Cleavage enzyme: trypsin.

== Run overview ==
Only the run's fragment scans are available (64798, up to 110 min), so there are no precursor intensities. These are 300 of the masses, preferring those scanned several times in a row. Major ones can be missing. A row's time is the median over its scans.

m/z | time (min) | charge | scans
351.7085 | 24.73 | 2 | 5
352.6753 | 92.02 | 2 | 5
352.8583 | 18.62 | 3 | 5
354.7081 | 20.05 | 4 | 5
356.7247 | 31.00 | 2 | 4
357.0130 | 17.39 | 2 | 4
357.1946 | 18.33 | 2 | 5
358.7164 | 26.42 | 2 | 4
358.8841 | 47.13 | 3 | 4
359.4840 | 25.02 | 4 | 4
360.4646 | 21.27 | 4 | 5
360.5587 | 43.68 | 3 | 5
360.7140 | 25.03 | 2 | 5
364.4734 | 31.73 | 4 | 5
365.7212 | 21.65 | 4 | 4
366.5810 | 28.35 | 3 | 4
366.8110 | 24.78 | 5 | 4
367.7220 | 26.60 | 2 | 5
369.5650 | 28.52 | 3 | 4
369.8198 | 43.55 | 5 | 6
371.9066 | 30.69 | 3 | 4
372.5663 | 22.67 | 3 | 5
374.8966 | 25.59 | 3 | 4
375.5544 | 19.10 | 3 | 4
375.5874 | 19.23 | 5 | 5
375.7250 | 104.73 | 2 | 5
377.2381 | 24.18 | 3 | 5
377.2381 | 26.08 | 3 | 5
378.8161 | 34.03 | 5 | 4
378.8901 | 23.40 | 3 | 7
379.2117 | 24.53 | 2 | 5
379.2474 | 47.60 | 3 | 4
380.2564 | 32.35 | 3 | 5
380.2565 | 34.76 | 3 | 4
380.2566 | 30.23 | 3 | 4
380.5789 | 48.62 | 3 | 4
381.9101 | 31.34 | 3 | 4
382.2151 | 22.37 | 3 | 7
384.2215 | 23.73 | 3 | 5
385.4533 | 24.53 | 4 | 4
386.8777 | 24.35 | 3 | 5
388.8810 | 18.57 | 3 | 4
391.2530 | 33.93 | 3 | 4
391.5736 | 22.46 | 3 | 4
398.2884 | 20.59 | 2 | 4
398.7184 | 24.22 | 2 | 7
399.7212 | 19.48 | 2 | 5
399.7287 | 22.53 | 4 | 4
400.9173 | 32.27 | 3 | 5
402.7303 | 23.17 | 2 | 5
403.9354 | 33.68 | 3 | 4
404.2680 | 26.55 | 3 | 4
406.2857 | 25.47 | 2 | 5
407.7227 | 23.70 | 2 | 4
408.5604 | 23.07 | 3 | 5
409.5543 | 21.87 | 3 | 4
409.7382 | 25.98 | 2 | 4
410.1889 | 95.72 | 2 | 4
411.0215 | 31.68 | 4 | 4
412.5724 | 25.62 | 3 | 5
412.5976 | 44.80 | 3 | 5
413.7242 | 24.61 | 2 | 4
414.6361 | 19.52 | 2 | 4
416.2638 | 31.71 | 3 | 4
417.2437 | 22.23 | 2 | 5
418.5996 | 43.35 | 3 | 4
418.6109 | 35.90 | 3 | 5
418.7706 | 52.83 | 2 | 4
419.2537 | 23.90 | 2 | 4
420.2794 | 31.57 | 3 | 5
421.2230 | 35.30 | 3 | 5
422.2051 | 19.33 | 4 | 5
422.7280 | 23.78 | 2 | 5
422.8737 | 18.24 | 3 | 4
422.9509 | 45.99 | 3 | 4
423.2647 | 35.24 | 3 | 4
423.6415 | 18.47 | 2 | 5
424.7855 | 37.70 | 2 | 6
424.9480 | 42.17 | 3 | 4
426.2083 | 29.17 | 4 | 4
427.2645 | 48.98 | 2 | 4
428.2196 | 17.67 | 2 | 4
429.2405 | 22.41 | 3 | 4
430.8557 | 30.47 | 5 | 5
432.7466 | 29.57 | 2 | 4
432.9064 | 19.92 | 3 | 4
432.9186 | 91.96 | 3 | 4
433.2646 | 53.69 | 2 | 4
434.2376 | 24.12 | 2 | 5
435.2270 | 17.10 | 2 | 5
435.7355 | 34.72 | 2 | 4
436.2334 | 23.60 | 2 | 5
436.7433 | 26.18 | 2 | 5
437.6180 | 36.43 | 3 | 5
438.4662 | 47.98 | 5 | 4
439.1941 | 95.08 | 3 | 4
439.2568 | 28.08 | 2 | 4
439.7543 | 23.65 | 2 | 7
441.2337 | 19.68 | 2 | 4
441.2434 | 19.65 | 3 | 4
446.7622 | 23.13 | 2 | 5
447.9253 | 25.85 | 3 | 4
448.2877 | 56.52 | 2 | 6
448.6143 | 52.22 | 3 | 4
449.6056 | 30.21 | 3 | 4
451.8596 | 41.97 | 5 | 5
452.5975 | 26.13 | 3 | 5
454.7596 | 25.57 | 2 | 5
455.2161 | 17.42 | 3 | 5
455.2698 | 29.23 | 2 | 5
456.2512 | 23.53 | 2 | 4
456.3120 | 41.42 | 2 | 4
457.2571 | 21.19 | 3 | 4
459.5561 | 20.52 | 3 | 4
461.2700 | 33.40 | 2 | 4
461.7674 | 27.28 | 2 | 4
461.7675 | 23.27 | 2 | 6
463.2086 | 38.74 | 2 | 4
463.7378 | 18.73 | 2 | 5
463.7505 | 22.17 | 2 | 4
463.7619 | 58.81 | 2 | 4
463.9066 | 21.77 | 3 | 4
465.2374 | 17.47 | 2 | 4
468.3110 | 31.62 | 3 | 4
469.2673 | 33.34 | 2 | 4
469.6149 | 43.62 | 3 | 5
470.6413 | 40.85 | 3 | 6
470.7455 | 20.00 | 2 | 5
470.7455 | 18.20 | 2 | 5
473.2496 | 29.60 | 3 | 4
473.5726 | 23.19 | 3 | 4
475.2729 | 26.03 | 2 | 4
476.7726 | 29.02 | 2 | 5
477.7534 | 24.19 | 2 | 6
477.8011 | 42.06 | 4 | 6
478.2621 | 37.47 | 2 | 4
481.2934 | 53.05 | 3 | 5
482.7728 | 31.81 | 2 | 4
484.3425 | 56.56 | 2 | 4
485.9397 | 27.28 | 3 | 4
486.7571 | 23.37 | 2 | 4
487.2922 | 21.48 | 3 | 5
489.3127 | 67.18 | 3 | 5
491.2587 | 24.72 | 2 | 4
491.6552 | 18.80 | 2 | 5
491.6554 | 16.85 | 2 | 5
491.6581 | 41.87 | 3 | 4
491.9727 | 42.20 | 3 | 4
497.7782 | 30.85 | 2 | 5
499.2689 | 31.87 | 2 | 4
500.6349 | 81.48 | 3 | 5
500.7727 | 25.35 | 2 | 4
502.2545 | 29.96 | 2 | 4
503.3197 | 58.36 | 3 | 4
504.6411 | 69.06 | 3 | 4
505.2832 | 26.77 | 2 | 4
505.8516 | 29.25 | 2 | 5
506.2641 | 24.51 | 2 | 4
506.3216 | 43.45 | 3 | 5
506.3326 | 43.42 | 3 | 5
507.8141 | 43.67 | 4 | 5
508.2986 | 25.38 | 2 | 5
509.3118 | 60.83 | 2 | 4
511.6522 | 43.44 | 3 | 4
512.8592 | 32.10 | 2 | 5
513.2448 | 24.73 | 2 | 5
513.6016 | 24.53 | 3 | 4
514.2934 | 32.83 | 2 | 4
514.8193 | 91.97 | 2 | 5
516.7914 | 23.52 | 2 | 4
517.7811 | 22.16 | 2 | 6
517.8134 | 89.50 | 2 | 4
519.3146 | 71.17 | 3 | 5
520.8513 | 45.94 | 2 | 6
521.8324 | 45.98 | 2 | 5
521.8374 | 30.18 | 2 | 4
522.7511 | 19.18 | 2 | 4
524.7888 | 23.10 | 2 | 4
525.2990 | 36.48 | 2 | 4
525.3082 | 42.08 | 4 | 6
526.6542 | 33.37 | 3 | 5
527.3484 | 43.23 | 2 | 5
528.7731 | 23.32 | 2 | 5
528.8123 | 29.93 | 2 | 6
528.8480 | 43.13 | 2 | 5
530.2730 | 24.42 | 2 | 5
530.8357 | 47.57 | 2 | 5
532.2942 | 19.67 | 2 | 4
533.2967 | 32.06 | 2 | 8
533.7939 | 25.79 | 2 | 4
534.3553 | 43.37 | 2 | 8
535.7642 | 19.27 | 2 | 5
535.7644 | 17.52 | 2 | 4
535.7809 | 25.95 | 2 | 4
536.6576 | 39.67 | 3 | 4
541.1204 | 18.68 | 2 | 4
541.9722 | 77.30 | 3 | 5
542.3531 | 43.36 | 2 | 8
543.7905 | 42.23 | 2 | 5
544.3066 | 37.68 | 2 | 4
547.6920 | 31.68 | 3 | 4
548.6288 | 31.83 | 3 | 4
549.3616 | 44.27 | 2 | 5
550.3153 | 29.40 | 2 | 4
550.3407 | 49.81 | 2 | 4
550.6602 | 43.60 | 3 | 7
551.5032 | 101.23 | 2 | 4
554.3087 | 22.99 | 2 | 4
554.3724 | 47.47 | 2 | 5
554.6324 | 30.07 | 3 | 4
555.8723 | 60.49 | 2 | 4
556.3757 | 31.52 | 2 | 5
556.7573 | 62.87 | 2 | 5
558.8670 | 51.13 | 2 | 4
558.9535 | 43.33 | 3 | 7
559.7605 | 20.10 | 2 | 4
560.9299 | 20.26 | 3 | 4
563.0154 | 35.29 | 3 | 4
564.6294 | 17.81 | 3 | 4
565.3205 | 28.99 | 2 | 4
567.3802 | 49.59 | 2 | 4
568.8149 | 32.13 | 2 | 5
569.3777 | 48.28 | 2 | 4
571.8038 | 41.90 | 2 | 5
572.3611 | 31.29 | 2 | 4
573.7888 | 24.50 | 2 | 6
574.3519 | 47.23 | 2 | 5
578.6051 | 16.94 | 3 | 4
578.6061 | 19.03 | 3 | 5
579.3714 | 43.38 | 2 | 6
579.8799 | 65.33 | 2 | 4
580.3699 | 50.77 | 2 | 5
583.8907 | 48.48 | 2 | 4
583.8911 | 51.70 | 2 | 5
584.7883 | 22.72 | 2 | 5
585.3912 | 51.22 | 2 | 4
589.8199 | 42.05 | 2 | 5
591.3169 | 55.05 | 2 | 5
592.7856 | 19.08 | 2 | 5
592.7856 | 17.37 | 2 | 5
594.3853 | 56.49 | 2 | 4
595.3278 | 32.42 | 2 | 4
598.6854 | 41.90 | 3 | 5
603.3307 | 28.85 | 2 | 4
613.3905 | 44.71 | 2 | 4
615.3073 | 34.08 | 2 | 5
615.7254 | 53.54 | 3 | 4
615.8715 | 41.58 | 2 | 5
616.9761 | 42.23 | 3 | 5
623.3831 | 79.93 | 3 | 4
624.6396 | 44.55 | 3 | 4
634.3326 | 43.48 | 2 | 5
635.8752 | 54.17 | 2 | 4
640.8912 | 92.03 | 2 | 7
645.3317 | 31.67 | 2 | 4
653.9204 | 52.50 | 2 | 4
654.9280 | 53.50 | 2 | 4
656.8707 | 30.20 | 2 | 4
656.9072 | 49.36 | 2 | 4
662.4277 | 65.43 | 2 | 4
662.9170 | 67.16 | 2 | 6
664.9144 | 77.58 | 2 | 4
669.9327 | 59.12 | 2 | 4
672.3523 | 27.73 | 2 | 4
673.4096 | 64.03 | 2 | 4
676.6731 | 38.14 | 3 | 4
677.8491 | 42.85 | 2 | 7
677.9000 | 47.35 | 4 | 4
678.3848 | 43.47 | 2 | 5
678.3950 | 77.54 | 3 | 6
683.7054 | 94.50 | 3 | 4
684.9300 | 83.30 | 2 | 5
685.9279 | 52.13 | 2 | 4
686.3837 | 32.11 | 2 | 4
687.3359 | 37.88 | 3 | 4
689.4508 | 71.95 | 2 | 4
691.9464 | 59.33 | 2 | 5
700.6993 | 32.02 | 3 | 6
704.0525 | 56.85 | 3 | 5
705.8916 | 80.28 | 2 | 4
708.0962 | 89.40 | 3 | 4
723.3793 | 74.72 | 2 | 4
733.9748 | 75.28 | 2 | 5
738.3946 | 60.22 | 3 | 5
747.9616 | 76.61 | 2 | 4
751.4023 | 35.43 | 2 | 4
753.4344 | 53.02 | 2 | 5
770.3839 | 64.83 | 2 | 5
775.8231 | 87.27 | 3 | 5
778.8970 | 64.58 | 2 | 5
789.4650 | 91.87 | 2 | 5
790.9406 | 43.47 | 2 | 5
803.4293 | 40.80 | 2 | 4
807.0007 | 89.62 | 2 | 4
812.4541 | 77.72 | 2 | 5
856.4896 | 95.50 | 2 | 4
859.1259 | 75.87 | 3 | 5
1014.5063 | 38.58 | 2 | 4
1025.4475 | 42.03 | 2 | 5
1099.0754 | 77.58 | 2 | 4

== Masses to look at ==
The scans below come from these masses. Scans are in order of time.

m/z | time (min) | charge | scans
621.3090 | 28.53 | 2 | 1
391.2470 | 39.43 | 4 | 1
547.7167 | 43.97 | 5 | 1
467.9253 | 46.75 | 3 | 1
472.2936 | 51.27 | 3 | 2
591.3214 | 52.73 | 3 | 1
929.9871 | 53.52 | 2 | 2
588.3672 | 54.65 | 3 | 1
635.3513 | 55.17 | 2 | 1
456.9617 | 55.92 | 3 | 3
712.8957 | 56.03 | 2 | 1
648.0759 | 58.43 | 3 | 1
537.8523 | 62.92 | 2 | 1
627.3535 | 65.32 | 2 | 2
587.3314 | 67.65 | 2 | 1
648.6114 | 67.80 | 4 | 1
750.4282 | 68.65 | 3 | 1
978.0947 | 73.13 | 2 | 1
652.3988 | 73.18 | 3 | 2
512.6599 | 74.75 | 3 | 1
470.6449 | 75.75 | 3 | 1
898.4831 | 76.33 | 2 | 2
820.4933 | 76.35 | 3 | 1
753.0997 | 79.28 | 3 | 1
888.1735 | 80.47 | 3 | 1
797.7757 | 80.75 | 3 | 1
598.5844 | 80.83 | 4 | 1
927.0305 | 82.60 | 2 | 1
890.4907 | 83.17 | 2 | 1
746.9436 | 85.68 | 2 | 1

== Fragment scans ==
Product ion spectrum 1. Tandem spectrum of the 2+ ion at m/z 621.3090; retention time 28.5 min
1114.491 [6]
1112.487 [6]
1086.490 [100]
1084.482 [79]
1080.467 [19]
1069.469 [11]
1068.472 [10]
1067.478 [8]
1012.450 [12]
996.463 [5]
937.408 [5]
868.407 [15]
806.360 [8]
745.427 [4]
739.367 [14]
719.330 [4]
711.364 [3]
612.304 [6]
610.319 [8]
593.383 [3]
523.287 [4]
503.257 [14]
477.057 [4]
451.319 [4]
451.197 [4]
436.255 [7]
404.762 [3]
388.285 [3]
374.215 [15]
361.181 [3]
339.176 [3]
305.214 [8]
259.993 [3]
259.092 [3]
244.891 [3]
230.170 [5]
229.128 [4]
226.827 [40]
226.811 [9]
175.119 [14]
Best candidate: [TMTpro]-MSSEEQAR
Confidence in the match: 99%
Other contenders: none found
Peaks accounted for: {"y1": 175.12, "y2-17": 229.13, "tag ion": 305.21, "y3": 374.22, "b1": 436.26, "y4": 503.26, "b2": 523.29, "b3": 610.32, "precursor-18^2": 612.30, "a4": 711.36, "y6": 719.33, "b4": 739.37, "y7": 806.36, "b5": 868.41, "b6": 996.46}

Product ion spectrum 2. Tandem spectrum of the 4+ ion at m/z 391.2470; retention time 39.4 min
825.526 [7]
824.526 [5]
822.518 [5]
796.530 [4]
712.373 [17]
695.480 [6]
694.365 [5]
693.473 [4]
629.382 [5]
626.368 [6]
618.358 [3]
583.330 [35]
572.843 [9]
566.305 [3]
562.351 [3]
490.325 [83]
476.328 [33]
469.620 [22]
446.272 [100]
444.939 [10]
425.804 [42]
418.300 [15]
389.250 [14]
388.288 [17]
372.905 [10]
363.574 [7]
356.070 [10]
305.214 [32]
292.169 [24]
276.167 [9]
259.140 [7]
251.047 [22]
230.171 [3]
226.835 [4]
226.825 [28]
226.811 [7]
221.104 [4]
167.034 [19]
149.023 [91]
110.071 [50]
Best candidate: [TMTpro]-LK[TMTpro]EHGLTR
Confidence in the match: 99%
Other contenders: none found
Peaks accounted for: {"imm. H": 110.07, "y2-17": 259.14, "y2": 276.17, "y5^2": 292.17, "tag ion": 305.21, "b4^3": 372.91, "y3": 389.25, "b1": 418.30, "b2^2": 425.80, "y4": 446.27, "b3^2": 490.33, "int K[TMTpro]E": 562.35, "y5-17": 566.31, "y7^2": 572.84, "y5": 583.33, "y6-18": 694.37, "y6": 712.37}

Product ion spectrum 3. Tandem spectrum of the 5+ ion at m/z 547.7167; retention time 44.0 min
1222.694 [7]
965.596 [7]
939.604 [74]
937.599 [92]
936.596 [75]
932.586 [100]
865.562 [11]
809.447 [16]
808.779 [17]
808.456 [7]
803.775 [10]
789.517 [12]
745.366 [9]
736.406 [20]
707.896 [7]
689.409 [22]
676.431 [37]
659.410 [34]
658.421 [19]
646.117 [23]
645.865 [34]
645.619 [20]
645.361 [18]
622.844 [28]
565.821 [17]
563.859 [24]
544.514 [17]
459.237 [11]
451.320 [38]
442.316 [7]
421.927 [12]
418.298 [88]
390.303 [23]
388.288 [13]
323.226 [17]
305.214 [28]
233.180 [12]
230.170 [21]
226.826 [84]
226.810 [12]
Best candidate: no peptide assigned

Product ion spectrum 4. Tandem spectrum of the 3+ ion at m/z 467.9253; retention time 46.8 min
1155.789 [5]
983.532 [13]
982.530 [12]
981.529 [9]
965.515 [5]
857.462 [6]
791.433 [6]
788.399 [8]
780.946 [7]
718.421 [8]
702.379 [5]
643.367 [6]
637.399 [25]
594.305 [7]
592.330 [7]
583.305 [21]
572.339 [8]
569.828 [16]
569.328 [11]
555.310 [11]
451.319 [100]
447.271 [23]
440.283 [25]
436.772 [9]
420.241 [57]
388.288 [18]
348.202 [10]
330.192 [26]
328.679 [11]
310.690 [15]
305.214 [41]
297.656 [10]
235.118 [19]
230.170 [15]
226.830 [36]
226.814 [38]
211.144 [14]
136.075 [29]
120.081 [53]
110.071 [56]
Best candidate: HPLVM[Oxidation]GNWK[TMTpro]
Confidence in the match: 99%
Other contenders: none found
Peaks accounted for: {"imm. H": 110.07, "b2": 235.12, "b5^2": 297.66, "tag ion": 305.21, "y2-17^2": 310.69, "b3-18": 330.19, "b3": 348.20, "b4": 447.27, "y1": 451.32, "b5": 594.31, "y2": 637.40, "y4-17": 791.43}

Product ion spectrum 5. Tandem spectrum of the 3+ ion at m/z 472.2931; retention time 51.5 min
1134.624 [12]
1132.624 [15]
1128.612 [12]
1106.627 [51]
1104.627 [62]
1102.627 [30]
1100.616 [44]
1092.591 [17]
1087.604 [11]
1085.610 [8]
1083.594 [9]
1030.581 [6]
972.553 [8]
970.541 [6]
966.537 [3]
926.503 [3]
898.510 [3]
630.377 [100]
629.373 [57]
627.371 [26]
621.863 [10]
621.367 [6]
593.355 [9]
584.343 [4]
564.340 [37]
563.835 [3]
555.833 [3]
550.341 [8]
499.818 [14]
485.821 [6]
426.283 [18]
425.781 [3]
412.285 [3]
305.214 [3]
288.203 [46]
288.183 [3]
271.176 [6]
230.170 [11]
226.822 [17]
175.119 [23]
Best candidate: [TMTpro]-GGK[TMTpro]FELR
Confidence in the match: 95%
Other contenders: none found
Peaks accounted for: {"y1": 175.12, "y2-17": 271.18, "y2": 288.20, "tag ion": 305.21, "b3^2": 426.28, "b4^2": 499.82, "b5^2": 564.34}

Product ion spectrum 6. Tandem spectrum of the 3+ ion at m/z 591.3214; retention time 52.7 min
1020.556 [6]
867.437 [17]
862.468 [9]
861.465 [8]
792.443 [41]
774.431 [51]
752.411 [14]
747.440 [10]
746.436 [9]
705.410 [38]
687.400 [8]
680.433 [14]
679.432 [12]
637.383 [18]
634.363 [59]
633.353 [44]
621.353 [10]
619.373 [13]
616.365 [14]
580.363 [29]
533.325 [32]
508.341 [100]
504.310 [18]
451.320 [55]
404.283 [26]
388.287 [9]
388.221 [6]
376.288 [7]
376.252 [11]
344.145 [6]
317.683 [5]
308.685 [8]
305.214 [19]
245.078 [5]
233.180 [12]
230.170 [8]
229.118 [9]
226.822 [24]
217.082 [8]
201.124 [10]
Best candidate: [TMTpro]-VETASLDDEGK[TMTpro]
Confidence in the match: 99%
Other contenders: none found
Peaks accounted for: {"int SL": 201.12, "int DE-28": 217.08, "int LD": 229.12, "int DE": 245.08, "tag ion": 305.21, "int LDD": 344.15, "a1": 376.29, "b1": 404.28, "y1": 451.32, "y2": 508.34, "b2": 533.33, "b3-18": 616.37, "y3-18": 619.37, "y3": 637.38, "b4-18": 687.40, "b4": 705.41, "y4": 752.41, "b5-18": 774.43, "b5": 792.44, "y5": 867.44, "b7": 1020.56}
Probable co-eluting peptide: [TMTpro]-AQEIDTEVEK[TMTpro] [z=3] - b2 504.31, y2 580.36, b3 633.35, y3 679.43, b4 746.44, b5 861.47

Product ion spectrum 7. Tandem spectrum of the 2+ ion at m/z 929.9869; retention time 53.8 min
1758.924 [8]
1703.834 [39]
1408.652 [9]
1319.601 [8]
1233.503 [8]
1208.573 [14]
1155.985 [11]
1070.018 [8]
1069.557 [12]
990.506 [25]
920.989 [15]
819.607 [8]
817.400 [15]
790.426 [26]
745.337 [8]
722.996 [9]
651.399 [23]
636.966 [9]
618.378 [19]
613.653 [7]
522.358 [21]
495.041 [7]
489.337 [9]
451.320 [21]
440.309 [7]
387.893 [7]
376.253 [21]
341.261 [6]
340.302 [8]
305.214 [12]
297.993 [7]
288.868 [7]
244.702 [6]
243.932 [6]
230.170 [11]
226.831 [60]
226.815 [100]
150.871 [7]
Best candidate: [TMTpro]-ALEGDAEW[Dioxidation]EAK[TMTpro]
Confidence in the match: 90%
Other contenders: none found
Peaks accounted for: {"tag ion": 305.21, "b1": 376.25, "y1": 451.32, "b2": 489.34, "y2": 522.36, "b3": 618.38, "y3": 651.40, "b5": 790.43, "precursor-18^2": 920.99, "b7": 990.51, "y6": 1069.56, "b8": 1208.57, "b9-18": 1319.60, "b10": 1408.65}

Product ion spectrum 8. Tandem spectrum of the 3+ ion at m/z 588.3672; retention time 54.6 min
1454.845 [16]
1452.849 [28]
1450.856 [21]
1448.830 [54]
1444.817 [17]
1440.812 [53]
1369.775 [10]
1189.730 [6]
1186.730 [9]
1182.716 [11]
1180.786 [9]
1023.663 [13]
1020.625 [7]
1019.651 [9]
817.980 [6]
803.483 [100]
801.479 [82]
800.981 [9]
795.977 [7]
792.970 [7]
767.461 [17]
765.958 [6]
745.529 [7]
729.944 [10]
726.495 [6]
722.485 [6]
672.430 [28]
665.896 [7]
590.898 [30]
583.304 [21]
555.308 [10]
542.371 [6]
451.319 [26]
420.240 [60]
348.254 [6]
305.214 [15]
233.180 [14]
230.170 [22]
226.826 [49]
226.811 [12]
Best candidate: [TMTpro]-DYPSLK[TMTpro]K[TMTpro]
Confidence in the match: 98%
Other contenders: none found
Peaks accounted for: {"tag ion": 305.21, "b1": 420.24, "y1": 451.32, "y4^2": 542.37, "a2": 555.31, "b2": 583.30, "y5^2": 590.90, "y6^2": 672.43, "y5": 1180.79}

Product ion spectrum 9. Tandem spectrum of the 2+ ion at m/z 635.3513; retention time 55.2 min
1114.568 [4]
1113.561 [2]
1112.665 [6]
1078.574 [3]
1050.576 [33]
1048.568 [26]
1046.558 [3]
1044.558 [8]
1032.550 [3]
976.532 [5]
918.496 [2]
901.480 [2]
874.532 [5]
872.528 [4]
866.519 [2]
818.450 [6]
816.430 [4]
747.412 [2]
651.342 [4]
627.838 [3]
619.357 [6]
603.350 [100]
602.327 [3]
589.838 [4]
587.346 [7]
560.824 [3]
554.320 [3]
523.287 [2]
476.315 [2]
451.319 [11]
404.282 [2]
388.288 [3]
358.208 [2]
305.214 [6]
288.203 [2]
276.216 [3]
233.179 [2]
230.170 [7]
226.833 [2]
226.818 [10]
Best candidate: [TMTpro]-M[Oxidation]AQPFSLR
Confidence in the match: 90%
Other contenders: none found
Peaks accounted for: {"y2": 288.20, "tag ion": 305.21, "y3-17": 358.21, "b2": 523.29, "b3-64": 587.35, "y5-17": 602.33, "precursor-64^2": 603.35, "y5": 619.36, "b3": 651.34, "y6": 747.41, "y7": 818.45, "b6-64": 918.50}

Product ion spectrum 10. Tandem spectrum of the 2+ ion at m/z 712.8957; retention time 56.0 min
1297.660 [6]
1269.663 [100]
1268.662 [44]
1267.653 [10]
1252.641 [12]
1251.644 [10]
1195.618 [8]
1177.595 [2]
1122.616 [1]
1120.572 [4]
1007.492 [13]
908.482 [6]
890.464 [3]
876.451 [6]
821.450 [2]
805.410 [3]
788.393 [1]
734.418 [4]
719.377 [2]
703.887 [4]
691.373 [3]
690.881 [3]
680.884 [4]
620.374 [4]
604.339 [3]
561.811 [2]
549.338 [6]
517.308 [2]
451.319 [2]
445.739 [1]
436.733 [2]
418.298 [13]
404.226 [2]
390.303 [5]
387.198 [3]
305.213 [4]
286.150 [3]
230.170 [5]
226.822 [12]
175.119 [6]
Best candidate: [TMTpro]-LMANSSLTGAR
Confidence in the match: 99%
Other contenders: none found
Peaks accounted for: {"y1": 175.12, "y3-17": 286.15, "tag ion": 305.21, "y4-17": 387.20, "a1": 390.30, "y4": 404.23, "b1": 418.30, "y5": 517.31, "b2": 549.34, "y6": 604.34, "b3": 620.37, "y7": 691.37, "precursor-18^2": 703.89, "b4": 734.42, "y8-17": 788.39, "y8": 805.41, "b5": 821.45, "y9": 876.45, "b6-18": 890.46, "b6": 908.48, "y10": 1007.49, "b8": 1122.62}

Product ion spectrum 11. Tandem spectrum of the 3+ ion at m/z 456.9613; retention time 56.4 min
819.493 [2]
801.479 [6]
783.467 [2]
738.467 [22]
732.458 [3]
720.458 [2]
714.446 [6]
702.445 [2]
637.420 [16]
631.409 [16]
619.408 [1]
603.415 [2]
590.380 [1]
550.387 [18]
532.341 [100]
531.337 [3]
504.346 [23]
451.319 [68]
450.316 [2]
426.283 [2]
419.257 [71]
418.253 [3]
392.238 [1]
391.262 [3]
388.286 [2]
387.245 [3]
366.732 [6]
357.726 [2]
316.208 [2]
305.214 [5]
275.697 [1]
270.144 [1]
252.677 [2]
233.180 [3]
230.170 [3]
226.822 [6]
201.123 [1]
Best candidate: [TMTpro]-NIVTSVK[TMTpro]
Confidence in the match: 99%
Other contenders: none found
Peaks accounted for: {"int VT": 201.12, "y2^2": 275.70, "tag ion": 305.21, "a1": 391.26, "b1": 419.26, "y1": 451.32, "a2": 504.35, "b2": 532.34, "y2": 550.39, "a3": 603.42, "y3-18": 619.41, "b3": 631.41, "y3": 637.42, "b4-18": 714.45, "y4-18": 720.46, "b4": 732.46, "y4": 738.47, "b5-18": 801.48, "b5": 819.49}

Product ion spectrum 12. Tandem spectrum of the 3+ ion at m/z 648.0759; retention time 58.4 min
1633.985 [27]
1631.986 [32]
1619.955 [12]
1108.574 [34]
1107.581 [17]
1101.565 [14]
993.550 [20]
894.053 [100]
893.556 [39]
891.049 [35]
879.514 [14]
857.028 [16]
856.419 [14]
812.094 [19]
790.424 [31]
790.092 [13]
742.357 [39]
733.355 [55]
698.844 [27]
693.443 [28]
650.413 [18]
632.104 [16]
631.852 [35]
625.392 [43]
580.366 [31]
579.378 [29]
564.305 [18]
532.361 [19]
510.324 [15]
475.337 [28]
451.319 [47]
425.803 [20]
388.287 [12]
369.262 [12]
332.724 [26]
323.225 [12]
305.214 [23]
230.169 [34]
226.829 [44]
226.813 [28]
Best candidate: [TMTpro]-K[TMTpro]LVNADIEK[TMTpro]
Confidence in the match: 90%
Other contenders: [TMTpro]-K[TMTpro]LVNADLEK[TMTpro], 5%
Leucine and isoleucine cannot be told apart here.
Peaks accounted for, taking the likeliest candidate: {"tag ion": 305.21, "b1^2": 369.26, "b2^2": 425.80, "y1": 451.32, "b3^2": 475.34, "b4^2": 532.36, "y2": 580.37, "b6^2": 625.39, "y3": 693.44, "y5": 879.51, "y6": 993.55}

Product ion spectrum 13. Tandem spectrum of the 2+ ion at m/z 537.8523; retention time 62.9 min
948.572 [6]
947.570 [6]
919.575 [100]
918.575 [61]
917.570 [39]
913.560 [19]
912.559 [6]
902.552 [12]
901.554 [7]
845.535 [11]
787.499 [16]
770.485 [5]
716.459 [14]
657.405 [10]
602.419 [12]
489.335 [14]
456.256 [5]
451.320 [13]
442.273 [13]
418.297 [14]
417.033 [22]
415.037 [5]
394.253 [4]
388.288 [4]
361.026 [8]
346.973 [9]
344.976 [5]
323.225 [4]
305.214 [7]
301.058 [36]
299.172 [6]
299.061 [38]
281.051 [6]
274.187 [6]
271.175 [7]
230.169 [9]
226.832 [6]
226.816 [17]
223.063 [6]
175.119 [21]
Best candidate: [TMTpro]-IALNAIR
Confidence in the match: 80%
Other contenders: [TMTpro]-LALNALR, 10%
Leucine and isoleucine cannot be told apart here.
Peaks accounted for, taking the likeliest candidate: {"y1": 175.12, "y2-17": 271.18, "tag ion": 305.21, "b1": 418.30, "y4-17": 456.26, "b2": 489.34, "b3": 602.42, "y6": 657.41, "b4": 716.46, "b5": 787.50}

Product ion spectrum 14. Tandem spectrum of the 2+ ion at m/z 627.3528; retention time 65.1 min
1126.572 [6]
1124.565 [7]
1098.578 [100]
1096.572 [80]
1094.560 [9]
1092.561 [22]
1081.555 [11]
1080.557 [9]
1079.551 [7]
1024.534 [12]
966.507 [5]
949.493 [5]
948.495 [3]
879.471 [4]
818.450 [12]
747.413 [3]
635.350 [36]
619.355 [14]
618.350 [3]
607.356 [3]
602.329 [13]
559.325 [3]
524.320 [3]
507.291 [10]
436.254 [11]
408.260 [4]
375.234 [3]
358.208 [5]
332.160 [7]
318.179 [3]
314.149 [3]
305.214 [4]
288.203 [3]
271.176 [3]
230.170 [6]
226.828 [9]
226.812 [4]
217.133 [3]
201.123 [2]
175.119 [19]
Relative to scan 9, the neutral mass is about 16.00 Da lighter. The peaks in common include that scan's y2, y5, y6 and y7. Shifted by that mass: scan 9's b2 to 507.29, b3 to 635.35.
Best candidate: [TMTpro]-MAQPFSLR
Confidence in the match: 99%
Other contenders: none found
Peaks accounted for: {"y1": 175.12, "y2-17": 271.18, "y2": 288.20, "tag ion": 305.21, "int PFS-18": 314.15, "int PFS": 332.16, "y3-17": 358.21, "y3": 375.23, "a1": 408.26, "b1": 436.25, "b2": 507.29, "y5-17": 602.33, "a3": 607.36, "precursor-18^2": 618.35, "y5": 619.36, "b3": 635.35, "y6": 747.41, "y7": 818.45, "b5": 879.47, "b6-18": 948.50, "b6": 966.51}

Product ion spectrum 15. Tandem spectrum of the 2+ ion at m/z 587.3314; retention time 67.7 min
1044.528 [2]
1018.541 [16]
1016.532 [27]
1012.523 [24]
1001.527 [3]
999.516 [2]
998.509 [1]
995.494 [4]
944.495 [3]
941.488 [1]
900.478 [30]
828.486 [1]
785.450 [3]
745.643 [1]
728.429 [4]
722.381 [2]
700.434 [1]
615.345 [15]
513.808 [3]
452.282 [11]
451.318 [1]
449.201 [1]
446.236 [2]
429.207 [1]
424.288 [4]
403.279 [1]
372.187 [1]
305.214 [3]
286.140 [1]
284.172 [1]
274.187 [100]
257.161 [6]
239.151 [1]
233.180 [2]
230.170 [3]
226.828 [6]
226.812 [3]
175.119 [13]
Best candidate: [TMTpro]-FYIGDVR
Confidence in the match: 99%
Other contenders: none found
Peaks accounted for: {"y1": 175.12, "y2-17": 257.16, "y2": 274.19, "int IGD": 286.14, "tag ion": 305.21, "y3-17": 372.19, "a1": 424.29, "y4-17": 429.21, "y4": 446.24, "int YIGD": 449.20, "b1": 452.28, "b2": 615.35, "a3": 700.43, "y6": 722.38, "b3": 728.43, "b4": 785.45, "b5": 900.48}

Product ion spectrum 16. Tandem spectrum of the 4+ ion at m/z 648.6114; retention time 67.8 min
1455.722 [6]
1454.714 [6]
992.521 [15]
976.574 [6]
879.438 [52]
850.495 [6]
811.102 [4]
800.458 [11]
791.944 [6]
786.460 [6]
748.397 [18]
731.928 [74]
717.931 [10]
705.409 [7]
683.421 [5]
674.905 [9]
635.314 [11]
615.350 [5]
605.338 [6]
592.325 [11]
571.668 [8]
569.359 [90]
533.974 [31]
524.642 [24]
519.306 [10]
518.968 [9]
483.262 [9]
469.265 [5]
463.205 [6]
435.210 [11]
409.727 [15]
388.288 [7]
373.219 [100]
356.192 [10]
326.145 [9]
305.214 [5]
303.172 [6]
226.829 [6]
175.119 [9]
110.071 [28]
Best candidate: [TMTpro]-SAELK[TMTpro]PGGNHIMLFDPTR
Confidence in the match: 99%
Other contenders: none found
Peaks accounted for: {"imm. H": 110.07, "y1": 175.12, "tag ion": 305.21, "int PGGN": 326.15, "y3-17": 356.19, "y3": 373.22, "int PGGNH": 463.21, "b10^3": 533.97, "b5^2": 569.36, "b11^3": 571.67, "b3": 592.33, "b12^3": 615.35, "y5": 635.31, "b8^2": 674.91, "b4": 705.41, "b9^2": 731.93, "y6": 748.40, "b10-17^2": 791.94, "b10^2": 800.46, "y7": 879.44, "y8": 992.52, "y13": 1454.71, "y13 13C": 1455.72}

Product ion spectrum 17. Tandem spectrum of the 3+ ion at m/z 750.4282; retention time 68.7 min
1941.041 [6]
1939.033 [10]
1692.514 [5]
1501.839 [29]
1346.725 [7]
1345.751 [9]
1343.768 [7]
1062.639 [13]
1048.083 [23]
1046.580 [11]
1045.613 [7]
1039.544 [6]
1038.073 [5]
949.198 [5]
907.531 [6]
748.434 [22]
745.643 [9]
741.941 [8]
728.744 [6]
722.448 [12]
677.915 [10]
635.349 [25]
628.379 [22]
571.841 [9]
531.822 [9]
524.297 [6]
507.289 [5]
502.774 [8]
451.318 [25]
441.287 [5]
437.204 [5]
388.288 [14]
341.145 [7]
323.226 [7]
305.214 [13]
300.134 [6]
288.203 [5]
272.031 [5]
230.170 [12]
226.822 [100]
Best candidate: [TMTpro]-MAQIPENVPMNLRK[TMTpro]
Confidence in the match: 85%
Other contenders: none found
Peaks accounted for: {"tag ion": 305.21, "int PEN": 341.15, "y1": 451.32, "b2": 507.29, "y6^2": 531.82, "b3": 635.35, "b4": 748.43, "y6-17": 1045.61, "y6": 1062.64, "y10": 1501.84}

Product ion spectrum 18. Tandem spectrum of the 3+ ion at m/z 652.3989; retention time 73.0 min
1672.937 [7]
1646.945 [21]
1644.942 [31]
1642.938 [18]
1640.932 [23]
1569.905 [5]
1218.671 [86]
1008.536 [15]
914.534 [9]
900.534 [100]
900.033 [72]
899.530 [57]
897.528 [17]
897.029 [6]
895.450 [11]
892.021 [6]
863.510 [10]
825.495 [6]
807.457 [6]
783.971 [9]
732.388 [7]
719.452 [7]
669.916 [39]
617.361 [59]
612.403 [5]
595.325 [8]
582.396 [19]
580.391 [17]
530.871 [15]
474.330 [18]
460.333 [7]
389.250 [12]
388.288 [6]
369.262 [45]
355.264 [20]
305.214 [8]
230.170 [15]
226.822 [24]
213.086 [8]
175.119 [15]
Best candidate: [TMTpro]-K[TMTpro]PIIYDVETLR
Confidence in the match: 99%
Other contenders: none found
Peaks accounted for: {"y1": 175.12, "tag ion": 305.21, "b1^2": 369.26, "y3": 389.25, "b3^2": 474.33, "b4^2": 530.87, "b5^2": 612.40, "y5": 617.36, "b6^2": 669.92, "b7^2": 719.45, "y6": 732.39, "b8^2": 783.97, "b9-18^2": 825.50, "y7": 895.45, "y8": 1008.54, "y10": 1218.67}

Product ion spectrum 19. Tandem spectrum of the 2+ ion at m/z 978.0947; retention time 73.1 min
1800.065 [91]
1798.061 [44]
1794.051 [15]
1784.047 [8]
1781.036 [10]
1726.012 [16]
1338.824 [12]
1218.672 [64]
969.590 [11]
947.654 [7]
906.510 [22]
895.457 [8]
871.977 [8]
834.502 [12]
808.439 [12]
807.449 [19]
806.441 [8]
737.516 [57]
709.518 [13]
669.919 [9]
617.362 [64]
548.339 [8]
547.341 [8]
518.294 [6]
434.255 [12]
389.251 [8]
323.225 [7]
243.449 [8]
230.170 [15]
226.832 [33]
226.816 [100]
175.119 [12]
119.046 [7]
The same neutral mass as scan 18, at another charge and at about the same time. Recurring here: scan 18's b6^2, y1, y3, y5, y7 and y10.
Best candidate: [TMTpro]-K[TMTpro]PIIYDVETLR
Confidence in the match: 99%
Other contenders: none found
Peaks accounted for: {"y1": 175.12, "y3": 389.25, "y4": 518.29, "y5": 617.36, "b6^2": 669.92, "a1": 709.52, "b1": 737.52, "b9^2": 834.50, "y7": 895.46, "b3": 947.65, "precursor-17^2": 969.59, "y10": 1218.67, "b6": 1338.82}

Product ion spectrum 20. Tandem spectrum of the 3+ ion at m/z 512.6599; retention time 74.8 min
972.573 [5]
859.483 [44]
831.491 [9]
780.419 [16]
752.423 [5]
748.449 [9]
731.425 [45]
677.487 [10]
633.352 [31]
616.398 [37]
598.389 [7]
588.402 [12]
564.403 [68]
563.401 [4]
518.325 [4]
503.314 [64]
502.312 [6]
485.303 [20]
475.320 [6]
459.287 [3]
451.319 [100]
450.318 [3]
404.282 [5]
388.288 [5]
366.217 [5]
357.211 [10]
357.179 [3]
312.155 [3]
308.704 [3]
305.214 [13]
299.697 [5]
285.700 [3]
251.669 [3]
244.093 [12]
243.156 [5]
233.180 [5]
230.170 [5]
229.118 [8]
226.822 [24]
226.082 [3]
Best candidate: [TMTpro]-PTIN[Deamidated]QLIK[TMTpro]
Confidence in the match: 99%
Other contenders: none found
Peaks accounted for: {"int IN[Deamidated]": 229.12, "int N[Deamidated]Q": 244.09, "tag ion": 305.21, "int IN[Deamidated]Q": 357.18, "y1": 451.32, "a2": 475.32, "b2-18": 485.30, "b2": 503.31, "y2": 564.40, "a3": 588.40, "b3-18": 598.39, "b3": 616.40, "y3": 677.49, "b4": 731.43, "a5": 831.49, "b5": 859.48, "b6": 972.57}

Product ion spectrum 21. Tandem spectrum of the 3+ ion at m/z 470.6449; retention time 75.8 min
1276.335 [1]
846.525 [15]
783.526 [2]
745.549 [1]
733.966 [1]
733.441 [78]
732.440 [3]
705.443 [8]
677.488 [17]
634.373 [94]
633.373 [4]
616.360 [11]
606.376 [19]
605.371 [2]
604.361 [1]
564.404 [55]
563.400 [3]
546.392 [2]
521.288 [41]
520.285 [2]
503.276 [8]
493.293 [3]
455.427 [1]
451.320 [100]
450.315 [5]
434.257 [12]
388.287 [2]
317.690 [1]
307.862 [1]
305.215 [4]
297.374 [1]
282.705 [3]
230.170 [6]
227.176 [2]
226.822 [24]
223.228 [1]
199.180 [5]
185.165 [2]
Best candidate: [TMTpro]-ESLVLLK[TMTpro]
Confidence in the match: 98%
Other contenders: none found
Peaks accounted for: {"int LL-28": 199.18, "int LL": 227.18, "y2^2": 282.71, "tag ion": 305.22, "b1": 434.26, "y1": 451.32, "a2": 493.29, "b2-18": 503.28, "b2": 521.29, "y2-18": 546.39, "y2": 564.40, "a3": 606.38, "b3-18": 616.36, "b3": 634.37, "y3": 677.49, "a4": 705.44, "b4": 733.44, "b5": 846.53}

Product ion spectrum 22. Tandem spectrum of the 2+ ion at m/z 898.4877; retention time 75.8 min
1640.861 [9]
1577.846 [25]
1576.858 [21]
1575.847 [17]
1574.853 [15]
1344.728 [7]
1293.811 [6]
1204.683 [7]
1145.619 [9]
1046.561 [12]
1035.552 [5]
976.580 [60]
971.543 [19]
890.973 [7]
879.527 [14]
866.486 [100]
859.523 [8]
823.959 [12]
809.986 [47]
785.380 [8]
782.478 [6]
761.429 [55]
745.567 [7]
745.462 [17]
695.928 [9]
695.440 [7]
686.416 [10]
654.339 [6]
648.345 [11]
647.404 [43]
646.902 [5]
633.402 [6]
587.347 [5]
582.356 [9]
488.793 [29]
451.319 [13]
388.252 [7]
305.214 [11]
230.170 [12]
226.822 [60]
Best candidate: [TMTpro]-M[Oxidation]QAVGLDLPFQTR
Confidence in the match: 90%
Other contenders: none found
Peaks accounted for: {"tag ion": 305.21, "b3-64": 587.35, "y5": 648.35, "b4-64": 686.42, "y6": 761.43, "precursor-64^2": 866.49, "b7-64": 971.54, "b7": 1035.55, "y9": 1046.56, "y10": 1145.62, "y12": 1344.73}
Probable co-eluting peptide: [TMTpro]-TLVK[TMTpro]ENPVEVPPSLMK[TMTpro] [z=3] - y1 451.32, y2 582.36, y3 695.44, y4 782.48, y5 879.53, y6 976.58, y8 1204.68

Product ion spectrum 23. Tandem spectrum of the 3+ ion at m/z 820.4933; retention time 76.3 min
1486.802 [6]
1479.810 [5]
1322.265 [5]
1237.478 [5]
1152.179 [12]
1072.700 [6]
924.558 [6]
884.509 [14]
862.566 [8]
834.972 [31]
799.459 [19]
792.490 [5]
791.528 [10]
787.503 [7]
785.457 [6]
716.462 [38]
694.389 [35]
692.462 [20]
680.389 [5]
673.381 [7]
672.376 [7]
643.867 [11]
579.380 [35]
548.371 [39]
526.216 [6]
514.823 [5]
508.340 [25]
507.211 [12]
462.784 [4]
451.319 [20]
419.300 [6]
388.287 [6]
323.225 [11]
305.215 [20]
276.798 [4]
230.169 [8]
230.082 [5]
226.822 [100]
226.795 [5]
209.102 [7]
Best candidate: [TMTpro]-YK[TMTpro]QEQ[Deamidated]TPLAVIAGK[TMTpro]
Confidence in the match: 90%
Other contenders: [TMTpro]-YK[TMTpro]Q[Deamidated]EQTPLAVIAGK[TMTpro], 5%
The doubt is over which residue is modified.
Peaks accounted for, taking the likeliest candidate: {"tag ion": 305.22, "y1": 451.32, "y2": 508.34, "b3^2": 514.82, "y3": 579.38, "b5^2": 643.87, "y4": 692.46, "b6^2": 694.39, "y5": 791.53, "b8^2": 799.46, "b9^2": 834.97, "y6": 862.57, "b10^2": 884.51, "y8": 1072.70}

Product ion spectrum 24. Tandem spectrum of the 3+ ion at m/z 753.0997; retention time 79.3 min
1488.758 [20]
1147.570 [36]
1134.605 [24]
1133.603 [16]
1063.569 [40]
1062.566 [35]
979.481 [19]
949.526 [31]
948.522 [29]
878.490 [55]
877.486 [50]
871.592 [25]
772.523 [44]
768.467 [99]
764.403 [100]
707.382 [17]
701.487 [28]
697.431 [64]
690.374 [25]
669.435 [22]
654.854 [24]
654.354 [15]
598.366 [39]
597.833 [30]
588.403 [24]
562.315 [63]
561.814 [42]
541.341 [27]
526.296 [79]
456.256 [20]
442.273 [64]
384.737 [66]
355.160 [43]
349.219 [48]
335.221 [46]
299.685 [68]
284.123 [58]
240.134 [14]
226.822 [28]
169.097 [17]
Best candidate: [TMTpro]-LVALAVPAAPAPEAPEPPSR
Confidence in the match: 90%
Other contenders: none found
Peaks accounted for: {"y4": 456.26, "b3": 588.40, "b4": 701.49, "b5": 772.52, "b6": 871.59, "y9": 979.48, "y11": 1147.57}
Probable co-eluting peptide: [TMTpro]-HVGVAPADAANALGSFINAR [z=3] - b2 541.34, b3 598.37, b4 697.43, y6 707.38, y7 764.40, b5 768.47, y8 877.49, y9 948.52, y10 1062.57, y11 1133.60

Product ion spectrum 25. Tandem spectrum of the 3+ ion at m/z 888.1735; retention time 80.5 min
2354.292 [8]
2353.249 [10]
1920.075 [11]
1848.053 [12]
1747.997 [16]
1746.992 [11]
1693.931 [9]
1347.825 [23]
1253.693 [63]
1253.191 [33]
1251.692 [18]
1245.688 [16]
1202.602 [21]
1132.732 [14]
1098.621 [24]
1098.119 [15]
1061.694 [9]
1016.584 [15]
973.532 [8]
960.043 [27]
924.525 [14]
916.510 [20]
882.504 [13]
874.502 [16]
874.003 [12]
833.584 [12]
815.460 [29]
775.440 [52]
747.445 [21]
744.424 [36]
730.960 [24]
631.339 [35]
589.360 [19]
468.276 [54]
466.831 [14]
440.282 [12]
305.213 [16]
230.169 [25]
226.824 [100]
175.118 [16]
Best candidate: [TMTpro]-YYLATGGGDISQAEVLLK[TMTpro]R
Confidence in the match: 99%
Other contenders: none found
Peaks accounted for: {"y1": 175.12, "tag ion": 305.21, "a1": 440.28, "y5^2": 466.83, "b1": 468.28, "b2": 631.34, "y10^2": 730.96, "b3": 744.42, "b4": 815.46, "y4": 833.58, "y14^2": 874.00, "y14^2 13C": 874.50, "precursor-17^3": 882.50, "b5": 916.51, "y15^2": 924.53, "y16^2": 960.04, "b6": 973.53, "y17^2": 1016.58, "y6": 1061.69, "y18^2": 1098.12, "y18^2 13C": 1098.62, "y7": 1132.73, "b9": 1202.60, "y9": 1347.83, "y14": 1746.99, "y14 13C": 1748.00, "y15": 1848.05}

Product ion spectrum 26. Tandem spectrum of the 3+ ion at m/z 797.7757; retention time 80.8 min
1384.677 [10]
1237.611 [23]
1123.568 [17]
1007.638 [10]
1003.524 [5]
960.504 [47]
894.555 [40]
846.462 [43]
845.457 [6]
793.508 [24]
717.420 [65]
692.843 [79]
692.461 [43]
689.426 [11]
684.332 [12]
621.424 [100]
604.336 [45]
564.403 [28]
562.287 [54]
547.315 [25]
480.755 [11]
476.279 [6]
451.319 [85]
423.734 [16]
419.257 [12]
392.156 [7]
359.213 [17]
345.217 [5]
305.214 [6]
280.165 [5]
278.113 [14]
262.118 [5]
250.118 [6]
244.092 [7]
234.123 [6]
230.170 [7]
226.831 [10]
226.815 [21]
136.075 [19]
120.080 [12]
Best candidate: [TMTpro]-NGAGIENYNFITTAGLK[TMTpro]
Confidence in the match: 99%
Other contenders: none found
Peaks accounted for: {"imm. F": 120.08, "imm. Y": 136.08, "int NF-28": 234.12, "int EN": 244.09, "int NY-28": 250.12, "int NF": 262.12, "int NY": 278.11, "tag ion": 305.21, "int NYN": 392.16, "b1": 419.26, "y1": 451.32, "b2": 476.28, "b3": 547.32, "y2": 564.40, "b4": 604.34, "y3": 621.42, "a5": 689.43, "y4": 692.46, "b5": 717.42, "y5": 793.51, "b6": 846.46, "y6": 894.56, "b7": 960.50, "y7": 1007.64, "b8": 1123.57, "b9": 1237.61, "b10": 1384.68}

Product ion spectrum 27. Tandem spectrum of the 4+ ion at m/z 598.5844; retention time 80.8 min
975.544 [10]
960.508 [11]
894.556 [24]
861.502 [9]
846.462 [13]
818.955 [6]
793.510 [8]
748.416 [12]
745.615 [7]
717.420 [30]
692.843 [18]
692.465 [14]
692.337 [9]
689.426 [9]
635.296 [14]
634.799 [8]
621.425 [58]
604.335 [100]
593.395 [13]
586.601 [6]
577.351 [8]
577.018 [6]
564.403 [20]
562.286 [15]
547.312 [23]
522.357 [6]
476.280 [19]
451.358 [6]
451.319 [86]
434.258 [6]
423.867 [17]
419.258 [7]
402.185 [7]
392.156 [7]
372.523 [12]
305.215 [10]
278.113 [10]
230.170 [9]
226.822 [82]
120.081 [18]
Same neutral mass as scan 26, in a different charge state and at about the same time. Recurring here: scan 26's b6, b7, y1, y2, y3, y4, y5 and y6.
Best candidate: [TMTpro]-NGAGIENYNFITTAGLK[TMTpro]
Confidence in the match: 99%
Other contenders: none found
Peaks accounted for: {"imm. F": 120.08, "int NY": 278.11, "tag ion": 305.22, "int NYN": 392.16, "b1": 419.26, "y1": 451.32, "b2": 476.28, "b3": 547.31, "y2": 564.40, "b4": 604.34, "y3": 621.43, "a5": 689.43, "y4": 692.47, "b5": 717.42, "y5": 793.51, "b6": 846.46, "y6": 894.56, "b7": 960.51}

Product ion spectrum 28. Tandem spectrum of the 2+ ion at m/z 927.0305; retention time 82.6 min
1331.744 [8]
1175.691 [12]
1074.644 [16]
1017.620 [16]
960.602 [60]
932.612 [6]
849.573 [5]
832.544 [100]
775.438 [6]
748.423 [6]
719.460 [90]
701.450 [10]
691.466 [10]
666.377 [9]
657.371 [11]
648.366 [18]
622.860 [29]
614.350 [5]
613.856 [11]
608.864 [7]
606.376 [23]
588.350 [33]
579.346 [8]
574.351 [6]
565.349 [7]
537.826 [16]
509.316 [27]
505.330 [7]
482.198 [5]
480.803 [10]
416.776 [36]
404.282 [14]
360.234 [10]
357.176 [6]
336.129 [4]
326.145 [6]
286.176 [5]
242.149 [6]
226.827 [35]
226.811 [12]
Best candidate: [TMTpro]-VTTIIQGGTSSVTALT
Confidence in the match: 99%
Other contenders: none found
Peaks accounted for: {"int IQ": 242.15, "y3-18": 286.18, "b1": 404.28, "b2": 505.33, "b3": 606.38, "a4": 691.47, "b4-18": 701.45, "b4": 719.46, "b5": 832.54, "a6": 932.61, "b6": 960.60, "b7": 1017.62, "b8": 1074.64, "b9": 1175.69, "b11-18": 1331.74}

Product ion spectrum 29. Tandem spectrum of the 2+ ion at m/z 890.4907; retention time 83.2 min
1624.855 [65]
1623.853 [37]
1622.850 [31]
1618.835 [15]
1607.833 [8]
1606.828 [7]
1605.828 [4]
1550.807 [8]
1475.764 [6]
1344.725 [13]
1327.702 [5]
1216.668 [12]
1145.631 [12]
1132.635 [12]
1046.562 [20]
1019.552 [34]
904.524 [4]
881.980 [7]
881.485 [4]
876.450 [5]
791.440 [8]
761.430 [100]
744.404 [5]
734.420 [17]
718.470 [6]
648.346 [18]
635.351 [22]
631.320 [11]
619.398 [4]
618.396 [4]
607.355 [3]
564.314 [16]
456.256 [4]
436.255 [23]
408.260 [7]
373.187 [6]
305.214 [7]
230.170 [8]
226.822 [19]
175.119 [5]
Relative to scan 22, this peptide measures about 15.99 Da lighter. Recurring here: that scan's y5, y6, y9, y10 and y12. Moved by the same mass: scan 22's b7 to 1019.55.
Best candidate: [TMTpro]-MQAVGLDLPFQTR
Confidence in the match: 99%
Other contenders: none found
Peaks accounted for: {"y1": 175.12, "tag ion": 305.21, "int PFQ": 373.19, "a1": 408.26, "b1": 436.26, "b2": 564.31, "a3": 607.36, "y5-17": 631.32, "b3": 635.35, "y5": 648.35, "b4": 734.42, "y6-17": 744.40, "y6": 761.43, "b5": 791.44, "y7": 876.45, "precursor-18^2": 881.49, "precursor-17^2": 881.98, "b6": 904.52, "b7": 1019.55, "y9": 1046.56, "b8": 1132.64, "y10": 1145.63, "y11": 1216.67, "y12-17": 1327.70, "y12": 1344.73}

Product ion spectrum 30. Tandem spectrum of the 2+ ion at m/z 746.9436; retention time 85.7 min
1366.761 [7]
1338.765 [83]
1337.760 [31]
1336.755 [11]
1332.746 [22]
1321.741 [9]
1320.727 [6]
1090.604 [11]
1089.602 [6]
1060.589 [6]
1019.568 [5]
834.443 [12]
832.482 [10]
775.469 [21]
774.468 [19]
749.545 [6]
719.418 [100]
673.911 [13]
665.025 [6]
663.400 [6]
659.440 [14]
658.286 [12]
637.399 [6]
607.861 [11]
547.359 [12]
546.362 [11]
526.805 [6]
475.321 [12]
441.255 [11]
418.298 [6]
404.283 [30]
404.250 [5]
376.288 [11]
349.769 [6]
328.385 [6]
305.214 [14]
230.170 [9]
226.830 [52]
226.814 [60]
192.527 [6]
Best candidate: [TMTpro]-VAALN[Deamidated]GLNRLF
Confidence in the match: 99%
Other contenders: none found
Peaks accounted for: {"tag ion": 305.21, "a1": 376.29, "b1": 404.28, "int GLNR": 441.26, "b2": 475.32, "b9^2": 607.86, "b4": 659.44, "y6": 719.42, "b5": 774.47, "y7": 834.44, "y10": 1089.60}

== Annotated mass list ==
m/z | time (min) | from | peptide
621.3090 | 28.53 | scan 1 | [TMTpro]-MSSEEQAR
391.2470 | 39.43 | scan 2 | [TMTpro]-LK[TMTpro]EHGLTR
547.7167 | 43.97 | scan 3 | unknown
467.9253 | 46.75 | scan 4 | HPLVM[Oxidation]GNWK[TMTpro]
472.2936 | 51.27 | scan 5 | [TMTpro]-GGK[TMTpro]FELR
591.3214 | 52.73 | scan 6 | [TMTpro]-VETASLDDEGK[TMTpro]
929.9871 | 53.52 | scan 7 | [TMTpro]-ALEGDAEW[Dioxidation]EAK[TMTpro]
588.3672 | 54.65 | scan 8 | [TMTpro]-DYPSLK[TMTpro]K[TMTpro]
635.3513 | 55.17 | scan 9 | [TMTpro]-M[Oxidation]AQPFSLR
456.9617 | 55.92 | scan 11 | [TMTpro]-NIVTSVK[TMTpro]
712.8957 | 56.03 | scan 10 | [TMTpro]-LMANSSLTGAR
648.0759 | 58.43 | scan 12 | [TMTpro]-K[TMTpro]LVNADIEK[TMTpro]
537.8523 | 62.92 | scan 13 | [TMTpro]-IALNAIR (I or L uncertain)
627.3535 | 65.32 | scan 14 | [TMTpro]-MAQPFSLR
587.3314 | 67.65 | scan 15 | [TMTpro]-FYIGDVR
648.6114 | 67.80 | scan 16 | [TMTpro]-SAELK[TMTpro]PGGNHIMLFDPTR
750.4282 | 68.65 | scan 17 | [TMTpro]-MAQIPENVPMNLRK[TMTpro]
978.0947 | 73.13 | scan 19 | [TMTpro]-K[TMTpro]PIIYDVETLR
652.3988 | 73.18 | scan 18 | [TMTpro]-K[TMTpro]PIIYDVETLR
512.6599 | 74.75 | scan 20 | [TMTpro]-PTIN[Deamidated]QLIK[TMTpro]
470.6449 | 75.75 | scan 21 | [TMTpro]-ESLVLLK[TMTpro]
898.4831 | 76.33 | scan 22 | [TMTpro]-M[Oxidation]QAVGLDLPFQTR
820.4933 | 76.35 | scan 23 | [TMTpro]-YK[TMTpro]QEQ[Deamidated]TPLAVIAGK[TMTpro] (site uncertain)
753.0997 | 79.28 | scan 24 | [TMTpro]-LVALAVPAAPAPEAPEPPSR
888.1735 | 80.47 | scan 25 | [TMTpro]-YYLATGGGDISQAEVLLK[TMTpro]R
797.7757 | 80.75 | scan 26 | [TMTpro]-NGAGIENYNFITTAGLK[TMTpro]
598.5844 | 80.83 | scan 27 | [TMTpro]-NGAGIENYNFITTAGLK[TMTpro]
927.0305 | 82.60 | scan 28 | [TMTpro]-VTTIIQGGTSSVTALT
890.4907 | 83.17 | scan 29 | [TMTpro]-MQAVGLDLPFQTR
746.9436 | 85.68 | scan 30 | [TMTpro]-VAALN[Deamidated]GLNRLF